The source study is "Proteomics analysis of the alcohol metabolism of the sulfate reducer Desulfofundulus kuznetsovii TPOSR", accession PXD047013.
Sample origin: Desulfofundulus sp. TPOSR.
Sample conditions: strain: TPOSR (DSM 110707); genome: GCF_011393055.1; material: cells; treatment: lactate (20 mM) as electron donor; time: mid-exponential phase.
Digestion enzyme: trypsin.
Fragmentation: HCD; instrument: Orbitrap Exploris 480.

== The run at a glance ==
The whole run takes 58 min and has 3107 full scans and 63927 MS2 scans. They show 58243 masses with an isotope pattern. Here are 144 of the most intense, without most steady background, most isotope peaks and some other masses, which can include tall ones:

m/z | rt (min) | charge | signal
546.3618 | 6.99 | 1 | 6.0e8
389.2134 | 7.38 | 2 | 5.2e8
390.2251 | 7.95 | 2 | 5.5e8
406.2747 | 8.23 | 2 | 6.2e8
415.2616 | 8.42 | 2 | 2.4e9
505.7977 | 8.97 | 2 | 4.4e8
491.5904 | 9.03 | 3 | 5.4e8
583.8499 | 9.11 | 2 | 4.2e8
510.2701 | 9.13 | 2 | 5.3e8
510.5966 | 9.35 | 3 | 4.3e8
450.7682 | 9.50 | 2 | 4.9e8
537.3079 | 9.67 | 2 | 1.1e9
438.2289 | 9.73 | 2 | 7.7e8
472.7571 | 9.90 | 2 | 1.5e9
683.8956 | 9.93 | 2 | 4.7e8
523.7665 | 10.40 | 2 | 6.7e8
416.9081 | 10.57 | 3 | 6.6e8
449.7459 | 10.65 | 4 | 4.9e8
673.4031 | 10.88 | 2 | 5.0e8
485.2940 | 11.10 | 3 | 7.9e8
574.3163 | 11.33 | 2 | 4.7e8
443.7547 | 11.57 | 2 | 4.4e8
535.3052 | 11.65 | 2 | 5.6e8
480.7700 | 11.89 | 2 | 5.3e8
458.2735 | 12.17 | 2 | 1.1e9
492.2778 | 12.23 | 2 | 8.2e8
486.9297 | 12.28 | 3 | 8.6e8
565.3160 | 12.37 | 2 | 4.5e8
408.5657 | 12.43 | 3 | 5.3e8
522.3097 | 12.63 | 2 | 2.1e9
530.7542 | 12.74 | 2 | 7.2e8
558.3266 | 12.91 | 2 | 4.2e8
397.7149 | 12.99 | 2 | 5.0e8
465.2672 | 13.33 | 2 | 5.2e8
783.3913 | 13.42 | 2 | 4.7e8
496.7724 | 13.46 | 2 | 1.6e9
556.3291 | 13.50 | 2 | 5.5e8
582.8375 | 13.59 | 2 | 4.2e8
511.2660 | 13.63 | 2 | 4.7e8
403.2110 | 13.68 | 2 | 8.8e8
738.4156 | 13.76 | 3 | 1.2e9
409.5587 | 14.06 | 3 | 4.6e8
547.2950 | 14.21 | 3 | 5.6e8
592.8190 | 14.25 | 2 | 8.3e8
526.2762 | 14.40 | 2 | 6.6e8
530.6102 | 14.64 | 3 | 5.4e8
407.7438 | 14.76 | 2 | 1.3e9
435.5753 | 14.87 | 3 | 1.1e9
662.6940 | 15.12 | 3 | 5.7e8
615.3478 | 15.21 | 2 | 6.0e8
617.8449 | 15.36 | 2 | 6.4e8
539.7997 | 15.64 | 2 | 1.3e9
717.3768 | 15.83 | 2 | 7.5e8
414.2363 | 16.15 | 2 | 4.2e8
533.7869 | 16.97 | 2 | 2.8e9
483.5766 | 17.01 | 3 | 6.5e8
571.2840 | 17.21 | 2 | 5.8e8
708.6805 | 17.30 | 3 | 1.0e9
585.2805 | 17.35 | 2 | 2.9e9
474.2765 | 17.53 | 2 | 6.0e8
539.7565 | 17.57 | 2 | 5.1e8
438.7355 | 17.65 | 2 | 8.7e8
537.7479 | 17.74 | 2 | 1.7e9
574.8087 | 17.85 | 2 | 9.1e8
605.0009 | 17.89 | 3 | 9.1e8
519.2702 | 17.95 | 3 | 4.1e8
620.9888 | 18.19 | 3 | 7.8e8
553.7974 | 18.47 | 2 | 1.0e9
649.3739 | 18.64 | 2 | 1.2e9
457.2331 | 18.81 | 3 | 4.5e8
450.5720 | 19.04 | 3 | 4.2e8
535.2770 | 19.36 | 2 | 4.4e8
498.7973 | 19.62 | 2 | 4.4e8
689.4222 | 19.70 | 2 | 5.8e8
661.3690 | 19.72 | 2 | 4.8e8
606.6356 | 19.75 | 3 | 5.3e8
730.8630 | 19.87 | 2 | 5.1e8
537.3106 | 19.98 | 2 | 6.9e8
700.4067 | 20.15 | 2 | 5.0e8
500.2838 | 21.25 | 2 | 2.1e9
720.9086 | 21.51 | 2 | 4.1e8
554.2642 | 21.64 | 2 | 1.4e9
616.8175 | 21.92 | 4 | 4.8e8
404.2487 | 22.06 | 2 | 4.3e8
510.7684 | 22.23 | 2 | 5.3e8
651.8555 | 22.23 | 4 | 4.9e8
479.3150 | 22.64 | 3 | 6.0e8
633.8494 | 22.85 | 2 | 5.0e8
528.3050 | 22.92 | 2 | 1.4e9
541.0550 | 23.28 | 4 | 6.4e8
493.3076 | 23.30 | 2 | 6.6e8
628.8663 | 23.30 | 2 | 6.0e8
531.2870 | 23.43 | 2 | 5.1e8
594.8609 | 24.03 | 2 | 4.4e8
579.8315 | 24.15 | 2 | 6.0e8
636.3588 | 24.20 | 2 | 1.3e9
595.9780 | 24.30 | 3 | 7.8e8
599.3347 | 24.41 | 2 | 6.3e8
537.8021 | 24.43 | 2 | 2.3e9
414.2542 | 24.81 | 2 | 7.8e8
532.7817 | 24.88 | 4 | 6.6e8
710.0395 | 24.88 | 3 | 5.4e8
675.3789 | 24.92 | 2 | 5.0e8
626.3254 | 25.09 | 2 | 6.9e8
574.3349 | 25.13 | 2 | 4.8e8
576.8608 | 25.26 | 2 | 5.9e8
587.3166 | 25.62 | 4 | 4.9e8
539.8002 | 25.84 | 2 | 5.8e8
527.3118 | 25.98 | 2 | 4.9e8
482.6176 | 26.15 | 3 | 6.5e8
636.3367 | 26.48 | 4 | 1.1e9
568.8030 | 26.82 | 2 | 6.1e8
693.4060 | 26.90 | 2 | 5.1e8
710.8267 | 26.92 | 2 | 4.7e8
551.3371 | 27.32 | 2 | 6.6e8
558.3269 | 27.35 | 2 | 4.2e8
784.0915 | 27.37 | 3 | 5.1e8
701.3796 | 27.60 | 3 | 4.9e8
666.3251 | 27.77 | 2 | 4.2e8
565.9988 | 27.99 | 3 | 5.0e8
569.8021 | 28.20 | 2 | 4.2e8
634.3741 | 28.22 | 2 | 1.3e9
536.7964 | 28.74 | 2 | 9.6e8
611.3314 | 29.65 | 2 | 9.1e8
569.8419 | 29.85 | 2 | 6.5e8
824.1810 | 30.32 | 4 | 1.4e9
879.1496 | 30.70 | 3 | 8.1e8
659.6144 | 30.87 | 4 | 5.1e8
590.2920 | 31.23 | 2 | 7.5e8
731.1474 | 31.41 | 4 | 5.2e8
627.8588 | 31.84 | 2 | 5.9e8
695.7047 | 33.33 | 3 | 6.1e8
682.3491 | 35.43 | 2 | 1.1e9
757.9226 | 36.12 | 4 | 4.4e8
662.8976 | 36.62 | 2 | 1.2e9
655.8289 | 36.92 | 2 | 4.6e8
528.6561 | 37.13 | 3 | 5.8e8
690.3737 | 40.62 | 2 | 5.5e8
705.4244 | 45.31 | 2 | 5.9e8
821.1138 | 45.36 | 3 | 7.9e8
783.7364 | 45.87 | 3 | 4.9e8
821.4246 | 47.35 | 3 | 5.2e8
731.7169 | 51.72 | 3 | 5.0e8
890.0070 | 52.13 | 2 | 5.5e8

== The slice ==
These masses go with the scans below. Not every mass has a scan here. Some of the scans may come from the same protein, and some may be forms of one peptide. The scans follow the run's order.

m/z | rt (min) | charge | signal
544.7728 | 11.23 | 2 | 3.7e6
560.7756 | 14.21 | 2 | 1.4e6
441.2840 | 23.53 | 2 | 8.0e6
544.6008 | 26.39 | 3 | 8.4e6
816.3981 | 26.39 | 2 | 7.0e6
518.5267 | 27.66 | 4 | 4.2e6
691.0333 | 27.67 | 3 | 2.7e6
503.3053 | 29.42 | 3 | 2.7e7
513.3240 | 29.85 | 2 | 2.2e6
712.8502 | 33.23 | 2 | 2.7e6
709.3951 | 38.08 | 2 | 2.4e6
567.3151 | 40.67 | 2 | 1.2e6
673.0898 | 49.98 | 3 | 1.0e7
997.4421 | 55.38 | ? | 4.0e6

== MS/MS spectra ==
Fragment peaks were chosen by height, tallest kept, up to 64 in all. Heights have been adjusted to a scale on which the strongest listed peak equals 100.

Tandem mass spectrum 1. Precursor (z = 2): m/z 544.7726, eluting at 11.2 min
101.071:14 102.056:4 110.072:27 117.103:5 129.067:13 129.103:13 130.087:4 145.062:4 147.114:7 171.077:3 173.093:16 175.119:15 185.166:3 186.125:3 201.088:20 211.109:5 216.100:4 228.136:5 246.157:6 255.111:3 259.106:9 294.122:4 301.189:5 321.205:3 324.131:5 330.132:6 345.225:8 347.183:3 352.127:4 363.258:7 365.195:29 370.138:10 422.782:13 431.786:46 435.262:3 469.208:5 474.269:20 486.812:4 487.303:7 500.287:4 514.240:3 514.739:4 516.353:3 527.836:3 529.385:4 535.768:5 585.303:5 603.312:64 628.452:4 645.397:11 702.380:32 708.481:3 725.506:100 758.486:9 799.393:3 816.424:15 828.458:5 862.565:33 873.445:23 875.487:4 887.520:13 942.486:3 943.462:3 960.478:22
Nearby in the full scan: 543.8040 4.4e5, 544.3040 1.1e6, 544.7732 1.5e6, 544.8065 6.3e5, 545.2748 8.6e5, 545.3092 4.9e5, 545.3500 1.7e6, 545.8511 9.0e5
Ion assignments: y1 +R at 175.119 | y2 +A at 246.157 | y3 +V at 345.225 | y4 +E at 474.269 | y5 +E at 603.312 | y6 +V at 702.380 | y7 +N at 816.424 | y8 +G at 873.445 | y9 +S at 960.478 | b2 +GA at 129.067 | b3 +S at 216.100 | y5-H2O at 585.303 | y7-NH3 at 799.393 | b4-H2O at 255.111 | b5-NH3 at 370.138 | b6-NH3 at 469.208 | a2 at 101.071 | precursor-H2O++ at 535.768 | int SGN at 259.106 | E immonium at 102.056
ID: GASGNVEEVAR
Chance of being right: 99%
Also possible: n/a

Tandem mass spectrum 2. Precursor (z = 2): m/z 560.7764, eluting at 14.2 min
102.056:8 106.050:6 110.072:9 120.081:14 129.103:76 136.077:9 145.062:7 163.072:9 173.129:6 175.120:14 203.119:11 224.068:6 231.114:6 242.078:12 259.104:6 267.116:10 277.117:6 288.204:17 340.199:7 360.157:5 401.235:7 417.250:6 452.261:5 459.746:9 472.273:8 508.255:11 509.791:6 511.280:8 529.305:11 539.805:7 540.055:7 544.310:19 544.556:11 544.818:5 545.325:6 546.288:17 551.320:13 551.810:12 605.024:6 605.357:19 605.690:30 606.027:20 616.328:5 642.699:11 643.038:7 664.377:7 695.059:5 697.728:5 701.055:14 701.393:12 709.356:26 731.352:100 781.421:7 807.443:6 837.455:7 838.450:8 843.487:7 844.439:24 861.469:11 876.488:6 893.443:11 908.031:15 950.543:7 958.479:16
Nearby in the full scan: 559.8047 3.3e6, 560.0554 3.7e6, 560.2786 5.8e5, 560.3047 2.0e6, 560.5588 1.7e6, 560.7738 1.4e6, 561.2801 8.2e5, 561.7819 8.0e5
Ion assignments: y1 +S at 106.050 | y2 +G at 163.072 | y3 +N at 277.117 | b3 +RIM at 401.235 | b4 +A at 472.273 | b6 +GS at 616.328 | b7 +D at 731.352 | b8 +I at 844.439 | b9 +N at 958.479 | b10++ +G at 508.255 | y2-H2O at 145.062 | y3-H2O at 259.104 | b5-H2O at 511.280
ID: RIMAGSDINGS
Chance of being right: 99%
Also possible: n/a

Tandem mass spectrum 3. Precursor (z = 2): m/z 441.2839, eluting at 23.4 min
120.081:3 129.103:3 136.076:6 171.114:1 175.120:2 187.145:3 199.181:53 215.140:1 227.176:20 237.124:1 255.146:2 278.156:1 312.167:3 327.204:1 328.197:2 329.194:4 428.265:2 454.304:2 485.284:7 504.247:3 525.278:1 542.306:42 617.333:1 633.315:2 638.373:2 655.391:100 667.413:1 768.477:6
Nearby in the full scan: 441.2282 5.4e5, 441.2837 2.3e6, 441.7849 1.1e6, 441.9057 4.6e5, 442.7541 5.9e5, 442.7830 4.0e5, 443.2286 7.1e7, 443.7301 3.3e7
Ion assignments: y1 +R at 175.120 | y3 +GP at 329.194 | y4 +V at 428.265 | y5 +G at 485.284 | y6 +G at 542.306 | y7 +L at 655.391 | y7++ at 328.197 | y8 +I at 768.477 | b2 +LI at 227.176 | b5 +LGG at 454.304 | y2-NH3 at 255.146 | y3-NH3 at 312.167 | y6-NH3 at 525.278 | a2 at 199.181 | int LG at 171.114 | int LGGV at 327.204
ID: LILGGVGPR
Chance of being right: 99%
Also possible: n/a

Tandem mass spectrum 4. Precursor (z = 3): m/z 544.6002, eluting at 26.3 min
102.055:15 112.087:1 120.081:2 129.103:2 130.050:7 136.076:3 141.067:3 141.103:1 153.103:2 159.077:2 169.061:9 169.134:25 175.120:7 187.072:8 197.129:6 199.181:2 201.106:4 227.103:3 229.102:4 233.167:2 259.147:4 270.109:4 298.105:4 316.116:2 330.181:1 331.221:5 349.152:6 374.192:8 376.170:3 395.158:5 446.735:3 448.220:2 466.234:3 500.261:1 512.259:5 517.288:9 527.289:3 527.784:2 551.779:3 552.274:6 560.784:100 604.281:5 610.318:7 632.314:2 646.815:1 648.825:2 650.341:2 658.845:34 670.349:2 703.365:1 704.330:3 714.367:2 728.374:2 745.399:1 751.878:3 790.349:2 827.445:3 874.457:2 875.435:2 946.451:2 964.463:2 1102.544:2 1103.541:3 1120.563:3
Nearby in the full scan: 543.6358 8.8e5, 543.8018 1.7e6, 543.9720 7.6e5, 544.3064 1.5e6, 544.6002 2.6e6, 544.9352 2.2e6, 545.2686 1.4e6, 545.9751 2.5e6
Ion assignments: y1 +R at 175.120 | y2 +R at 331.221 | y4 +GE at 517.288 | y4++ at 259.147 | y5 +D at 632.314 | y6 +I at 745.399 | y7++ +F at 446.735 | y8++ +M at 512.259 | y9 +P at 1120.563 | y9++ at 560.784 | y10++ +V at 610.318 | y11++ +P at 658.845 | y13++ +GE at 751.878 | b2 +EG at 187.072 | b3 +E at 316.116 | y4-NH3 at 500.261 | y6-NH3 at 728.374 | y7-H2O at 874.457 | y7-NH3 at 875.435 | y9-H2O at 1102.544 | y9-NH3 at 1103.541 | y9-H2O++ at 551.779 | y9-NH3++ at 552.274 | y12-H2O++ at 714.367 | b2-H2O at 169.061 | b3-H2O at 298.105 | b4-H2O at 395.158 | a1 at 102.055 | a2 at 159.077 | int PV-CO at 169.134 | int PV at 197.129 | int PM-CO at 201.106 | int EP at 227.103 | int PM at 229.102 | int PMF at 376.170 | int PMFID at 604.281 | R-NH3 immonium at 112.087 | F immonium at 120.081
ID: EGEPVPMFIDGERR
Chance of being right: 99%
Also possible: n/a

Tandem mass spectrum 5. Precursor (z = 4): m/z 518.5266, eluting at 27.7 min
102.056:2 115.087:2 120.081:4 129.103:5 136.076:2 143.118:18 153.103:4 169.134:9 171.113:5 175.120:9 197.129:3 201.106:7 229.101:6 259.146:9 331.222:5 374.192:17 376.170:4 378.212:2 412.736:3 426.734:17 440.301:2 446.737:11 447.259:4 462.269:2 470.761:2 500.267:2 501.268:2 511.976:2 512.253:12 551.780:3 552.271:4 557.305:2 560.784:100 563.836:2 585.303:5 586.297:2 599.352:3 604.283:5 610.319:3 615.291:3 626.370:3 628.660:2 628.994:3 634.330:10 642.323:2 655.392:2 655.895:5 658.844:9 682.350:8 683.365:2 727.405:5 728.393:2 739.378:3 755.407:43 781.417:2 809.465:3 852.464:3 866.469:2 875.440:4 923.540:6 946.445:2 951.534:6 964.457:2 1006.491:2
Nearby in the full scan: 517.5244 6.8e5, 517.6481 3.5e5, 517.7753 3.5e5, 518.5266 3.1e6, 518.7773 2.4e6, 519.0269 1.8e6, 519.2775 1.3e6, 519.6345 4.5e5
Relative to scan 4, this peptide measures about 439.30 Da heavier. The peaks in common include that scan's y1, y2, y4++, y7++, y8++, y9++, y10++ and y11++. Shifted by that mass: that scan's b2 to 626.370 (b6 here), b3 to 755.407 (b7 here).
Ion assignments: y1 +R at 175.120 | y2 +R at 331.222 | y4++ +GE at 259.146 | y7++ +FID at 446.737 | y8++ +M at 512.253 | y9++ +P at 560.784 | y9+++ at 374.192 | y10++ +V at 610.319 | y11++ +P at 658.844 | y16+++ at 634.330 | b2 +GI at 171.113 | b4 +LR at 440.301 | b6 +EG at 626.370 | b7 +E at 755.407 | b8 +P at 852.464 | b8++ at 426.734 | b9 +V at 951.534 | y5-NH3 at 615.291 | y7-NH3 at 875.440 | y9-H2O++ at 551.780 | y9-NH3++ at 552.271 | b2-H2O at 153.103 | a2 at 143.118 | a9 at 923.540 | int PV-CO at 169.134 | int PV at 197.129 | int PM-CO at 201.106 | int PM at 229.101 | int PMF at 376.170 | int PMFID at 604.283 | E immonium at 102.056 | F immonium at 120.081
ID: GILREGEPVPMFIDGERR
Chance of being right: 99%
Also possible: n/a

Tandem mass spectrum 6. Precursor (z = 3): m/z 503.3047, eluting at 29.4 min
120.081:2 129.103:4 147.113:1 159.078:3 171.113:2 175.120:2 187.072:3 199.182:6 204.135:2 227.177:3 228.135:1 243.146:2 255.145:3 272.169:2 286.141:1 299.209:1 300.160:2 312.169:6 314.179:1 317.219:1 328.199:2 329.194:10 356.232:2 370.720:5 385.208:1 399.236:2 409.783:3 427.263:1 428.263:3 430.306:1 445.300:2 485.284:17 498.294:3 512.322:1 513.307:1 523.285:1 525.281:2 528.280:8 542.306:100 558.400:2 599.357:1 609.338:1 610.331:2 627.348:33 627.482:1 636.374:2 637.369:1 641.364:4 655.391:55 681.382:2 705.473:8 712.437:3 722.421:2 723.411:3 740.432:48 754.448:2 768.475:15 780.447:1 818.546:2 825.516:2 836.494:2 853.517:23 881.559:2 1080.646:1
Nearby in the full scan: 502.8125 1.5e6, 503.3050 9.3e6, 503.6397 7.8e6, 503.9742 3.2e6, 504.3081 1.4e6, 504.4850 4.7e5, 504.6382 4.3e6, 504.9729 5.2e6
Ion assignments: nothing assigned
ID: unidentified

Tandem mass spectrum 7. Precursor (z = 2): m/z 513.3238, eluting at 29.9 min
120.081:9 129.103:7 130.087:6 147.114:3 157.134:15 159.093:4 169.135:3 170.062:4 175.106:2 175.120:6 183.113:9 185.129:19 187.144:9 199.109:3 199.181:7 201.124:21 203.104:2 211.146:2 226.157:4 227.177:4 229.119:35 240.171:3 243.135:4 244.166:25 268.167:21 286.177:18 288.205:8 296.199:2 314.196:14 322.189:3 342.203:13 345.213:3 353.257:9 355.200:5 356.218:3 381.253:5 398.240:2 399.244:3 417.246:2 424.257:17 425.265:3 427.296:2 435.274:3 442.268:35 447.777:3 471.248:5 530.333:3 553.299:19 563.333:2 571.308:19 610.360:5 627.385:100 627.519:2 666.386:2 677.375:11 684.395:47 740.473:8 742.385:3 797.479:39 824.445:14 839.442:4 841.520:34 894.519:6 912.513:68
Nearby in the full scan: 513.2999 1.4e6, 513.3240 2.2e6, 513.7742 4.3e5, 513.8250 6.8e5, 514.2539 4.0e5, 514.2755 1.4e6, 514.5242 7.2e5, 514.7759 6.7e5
Ion assignments: y1 +R at 175.120 | y2 +L at 288.205 | y3 +E at 417.246 | y4 +L at 530.333 | y5 +P at 627.385 | y5++ at 314.196 | y6 +I at 740.473 | y7 +T at 841.520 | b2 +IA at 185.129 | b3 +T at 286.177 | y5-NH3 at 610.360 | y8-H2O++ at 447.777 | b3-H2O at 268.167 | b4-H2O at 381.253 | a2 at 157.134 | int LEL at 356.218
ID: IATIPLELR
Chance of being right: 99%
Also possible: n/a

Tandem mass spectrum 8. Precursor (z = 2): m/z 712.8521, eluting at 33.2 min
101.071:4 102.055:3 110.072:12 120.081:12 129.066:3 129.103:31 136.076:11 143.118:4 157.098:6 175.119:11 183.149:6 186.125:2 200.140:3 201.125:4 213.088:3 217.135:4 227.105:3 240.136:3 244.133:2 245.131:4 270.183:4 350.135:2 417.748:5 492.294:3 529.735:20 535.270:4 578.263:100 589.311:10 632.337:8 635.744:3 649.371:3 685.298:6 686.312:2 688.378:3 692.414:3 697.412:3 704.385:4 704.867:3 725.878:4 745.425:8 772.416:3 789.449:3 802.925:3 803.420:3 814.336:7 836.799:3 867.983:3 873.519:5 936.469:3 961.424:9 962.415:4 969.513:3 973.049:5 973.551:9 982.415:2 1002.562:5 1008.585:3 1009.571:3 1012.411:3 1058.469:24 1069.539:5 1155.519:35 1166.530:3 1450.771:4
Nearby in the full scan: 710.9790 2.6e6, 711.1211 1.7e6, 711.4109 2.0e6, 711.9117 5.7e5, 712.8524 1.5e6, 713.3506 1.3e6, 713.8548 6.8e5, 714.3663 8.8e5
Ion assignments: y1 +R at 175.119 | y5 at 685.298 | y6 +E at 814.336 | y7 +F at 961.424 | y8 +P at 1058.469 | y8++ at 529.735 | y9 +P at 1155.519 | y9++ at 578.263 | b2 +GV at 157.098 | b3 +I at 270.183 | a2 at 129.103 | int PF-CO at 217.135 | int PF at 245.131 | E immonium at 102.055 | F immonium at 120.081 | Y immonium at 136.076
ID: GVIPPFEM[Oxidation]GYE[Methyl]R
Chance of being right: 85%
Also possible: another sequence or form (15%)

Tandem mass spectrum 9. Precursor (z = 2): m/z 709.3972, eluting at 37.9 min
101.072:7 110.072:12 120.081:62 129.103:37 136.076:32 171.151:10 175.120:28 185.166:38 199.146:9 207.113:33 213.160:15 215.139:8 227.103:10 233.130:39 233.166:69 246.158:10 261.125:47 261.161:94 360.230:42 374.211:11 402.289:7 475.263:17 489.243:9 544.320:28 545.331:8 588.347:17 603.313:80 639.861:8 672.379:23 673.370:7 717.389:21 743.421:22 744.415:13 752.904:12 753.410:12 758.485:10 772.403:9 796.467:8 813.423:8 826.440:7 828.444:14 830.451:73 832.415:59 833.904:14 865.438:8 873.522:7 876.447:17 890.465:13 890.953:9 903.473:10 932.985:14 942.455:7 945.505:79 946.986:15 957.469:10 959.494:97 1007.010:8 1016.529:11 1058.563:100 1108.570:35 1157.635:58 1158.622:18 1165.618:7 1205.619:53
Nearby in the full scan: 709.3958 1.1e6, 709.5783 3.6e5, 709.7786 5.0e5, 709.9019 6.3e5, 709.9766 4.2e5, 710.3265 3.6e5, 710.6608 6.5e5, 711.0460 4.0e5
Ion assignments: y1 +R at 175.120 | y2 +A at 246.158 | y4 +AG at 374.211 | y5 +T at 475.263 | y6 +L at 588.347 | y7 +E at 717.389 | y8 +D at 832.415 | y9 +L at 945.505 | y10 +Y at 1108.570 | y11 +P at 1205.619 | y11++ at 603.313 | b2 +VI at 213.160 | a2 at 185.166 | Y immonium at 136.076
ID: VIPYLDELTAGAR
Chance of being right: 90%
Also possible: n/a

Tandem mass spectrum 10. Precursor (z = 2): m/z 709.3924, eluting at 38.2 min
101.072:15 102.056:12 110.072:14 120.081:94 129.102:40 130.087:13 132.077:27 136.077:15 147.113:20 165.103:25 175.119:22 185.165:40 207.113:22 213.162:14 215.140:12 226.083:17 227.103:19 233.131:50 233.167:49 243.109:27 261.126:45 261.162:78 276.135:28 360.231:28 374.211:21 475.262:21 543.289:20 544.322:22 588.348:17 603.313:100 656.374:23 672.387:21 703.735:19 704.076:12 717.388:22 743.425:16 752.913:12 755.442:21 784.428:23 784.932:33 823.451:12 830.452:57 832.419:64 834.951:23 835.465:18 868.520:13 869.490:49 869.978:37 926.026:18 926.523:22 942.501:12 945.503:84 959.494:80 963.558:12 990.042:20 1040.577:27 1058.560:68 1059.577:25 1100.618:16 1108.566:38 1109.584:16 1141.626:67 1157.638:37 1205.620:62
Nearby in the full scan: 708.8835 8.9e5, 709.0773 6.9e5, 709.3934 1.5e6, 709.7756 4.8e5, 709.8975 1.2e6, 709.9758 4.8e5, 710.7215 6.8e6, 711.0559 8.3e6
Same precursor as scan 9 and at about the same time. Shared peaks include scan 9's y5, y6, y7, y8, y9, y10, y11 and y11++.
Ion assignments: y1 +R at 175.119 | y5 at 475.262 | y6 +L at 588.348 | y7 +E at 717.388 | y8 +D at 832.419 | y9 +L at 945.503 | y10 +Y at 1108.566 | y11 +P at 1205.620 | y11++ at 603.313 | b2 +VI at 213.162 | a2 at 185.165 | int IPY at 374.211 | E immonium at 102.056 | Y immonium at 136.077
ID: VIPYLDELTAGAR
Chance of being right: 99%
Also possible: n/a

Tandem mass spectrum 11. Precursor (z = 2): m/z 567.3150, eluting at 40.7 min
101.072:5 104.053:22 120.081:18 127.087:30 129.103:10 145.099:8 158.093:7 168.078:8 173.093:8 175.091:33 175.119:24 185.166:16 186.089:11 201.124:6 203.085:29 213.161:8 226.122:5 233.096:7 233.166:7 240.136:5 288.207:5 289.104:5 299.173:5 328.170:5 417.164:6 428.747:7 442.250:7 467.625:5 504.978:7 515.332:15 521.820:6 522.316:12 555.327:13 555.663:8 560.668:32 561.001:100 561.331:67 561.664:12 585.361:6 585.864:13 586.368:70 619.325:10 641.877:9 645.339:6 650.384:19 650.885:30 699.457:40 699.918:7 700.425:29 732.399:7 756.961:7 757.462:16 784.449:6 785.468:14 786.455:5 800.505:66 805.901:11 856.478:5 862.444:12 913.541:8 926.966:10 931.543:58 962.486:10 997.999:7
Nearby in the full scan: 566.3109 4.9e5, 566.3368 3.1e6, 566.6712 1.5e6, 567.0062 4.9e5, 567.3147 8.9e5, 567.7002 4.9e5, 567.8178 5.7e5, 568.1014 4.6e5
Ion assignments: y1 +R at 175.119 | y2 +L at 288.207 | y4 +NL at 515.332 | y5 +A at 586.368 | y6 +L at 699.457 | y7 +T at 800.505 | y8 +M at 931.543 | b2 +AM at 203.085 | y1-NH3 at 158.093 | y8-H2O at 913.541 | b4-H2O at 417.164 | a2 at 175.091 | int LAN at 299.173 | M immonium at 104.053
ID: AMMTLANLLR
Chance of being right: 90%
Also possible: AMMTLANILR (5%)

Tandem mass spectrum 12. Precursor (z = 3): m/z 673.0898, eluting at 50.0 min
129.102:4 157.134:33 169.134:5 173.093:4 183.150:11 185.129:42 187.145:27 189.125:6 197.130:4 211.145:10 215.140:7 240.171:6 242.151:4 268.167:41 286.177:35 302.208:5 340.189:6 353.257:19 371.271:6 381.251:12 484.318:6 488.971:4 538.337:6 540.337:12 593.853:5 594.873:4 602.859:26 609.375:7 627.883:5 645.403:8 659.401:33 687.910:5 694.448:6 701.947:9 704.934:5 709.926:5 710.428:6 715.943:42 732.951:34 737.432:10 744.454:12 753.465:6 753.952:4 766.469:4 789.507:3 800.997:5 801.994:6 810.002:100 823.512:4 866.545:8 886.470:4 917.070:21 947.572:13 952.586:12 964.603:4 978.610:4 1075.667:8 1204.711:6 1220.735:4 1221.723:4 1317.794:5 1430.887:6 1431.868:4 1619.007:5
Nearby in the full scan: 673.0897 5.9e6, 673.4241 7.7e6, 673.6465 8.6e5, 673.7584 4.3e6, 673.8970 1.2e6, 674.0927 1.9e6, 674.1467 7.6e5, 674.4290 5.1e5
Compared with scan 7, this peptide measures about 991.61 Da heavier. Recurring here: that scan's b2 and b3. Shifted by that mass, divided by the ion's charge: scan 7's y5 to 1619.007 (y14 here), y5++ to 810.002 (y14++ here).
Ion assignments: y2 +GI at 189.125 | y3 +L at 302.208 | y12++ at 704.934 | y14 +PL at 1619.007 | y14++ at 810.002 | y15++ +I at 866.545 | y16++ +T at 917.070 | y17++ +A at 952.586 | b2 +IA at 185.129 | b3 +T at 286.177 | b14++ at 801.994 | y14-H2O++ at 800.997 | b3-H2O at 268.167 | b4-H2O at 381.251 | a2 at 157.134 | int AT at 173.093 | int IP-CO at 183.150 | int TI-CO at 187.145 | int TI-H2O at 197.130 | int IP at 211.145 | int TI at 215.140 | int PLE at 340.189 | int LKEI at 484.318 | int PLELR at 609.375 | int PLELRQ at 737.432
ID: IATIPLELRQPLKEILGI
Chance of being right: 90%
Also possible: n/a

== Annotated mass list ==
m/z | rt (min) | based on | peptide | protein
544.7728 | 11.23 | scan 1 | GASGNVEEVAR | Predicted Fe-Mo cluster-binding protein, NifX family (A0A1M6I8T3)
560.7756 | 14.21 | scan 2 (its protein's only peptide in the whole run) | RIMAGSDINGS | Uncharacterized protein (A0A6N7IQQ0) (rests on one peptide)
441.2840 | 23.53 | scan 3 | LILGGVGPR | Predicted Fe-Mo cluster-binding protein, NifX family (A0A1M6I8T3)
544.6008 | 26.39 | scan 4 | EGEPVPMFIDGERR | Tetratricopeptide repeat-containing protein (A0A1M6FQ53)
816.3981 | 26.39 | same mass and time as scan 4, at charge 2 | EGEPVPMFIDGERR | Tetratricopeptide repeat-containing protein (A0A1M6FQ53)
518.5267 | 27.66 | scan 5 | GILREGEPVPMFIDGERR | Tetratricopeptide repeat-containing protein (A0A1M6FQ53)
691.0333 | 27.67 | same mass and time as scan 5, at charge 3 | GILREGEPVPMFIDGERR | Tetratricopeptide repeat-containing protein (A0A1M6FQ53)
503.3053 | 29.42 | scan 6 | unlabelled | -
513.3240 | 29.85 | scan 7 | IATIPLELR | Tetratricopeptide repeat-containing protein (A0A1M6FQ53)
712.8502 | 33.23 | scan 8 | GVIPPFEM[Oxidation]GYE[Methyl]R | Tetratricopeptide repeat-containing protein (A0A1M6FQ53)
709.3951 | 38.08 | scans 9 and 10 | VIPYLDELTAGAR | aroE
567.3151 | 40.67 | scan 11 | AMMTLANLLR | Tetratricopeptide repeat-containing protein (A0A1M6FQ53)
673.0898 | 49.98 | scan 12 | IATIPLELRQPLKEILGI | Tetratricopeptide repeat-containing protein (A0A1M6FQ53)
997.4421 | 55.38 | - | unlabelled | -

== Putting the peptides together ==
- Scans 1 and 3: 2 peptides of Predicted Fe-Mo cluster-binding protein, NifX family (SAMN02745219_02248, A0A1M6I8T3, Desulfofundulus thermosubterraneus). These scans cover residues 62-70 and 85-95 of its 126 residues.
- Scans 4, 5, 7, 8, 11 and 12: 6 peptides of Tetratricopeptide repeat-containing protein (SAMN02745219_01512, A0A1M6FQ53, Desulfofundulus thermosubterraneus). These scans cover residues 205-216, 306-323, 376-385 and 610-627 of its 627 residues.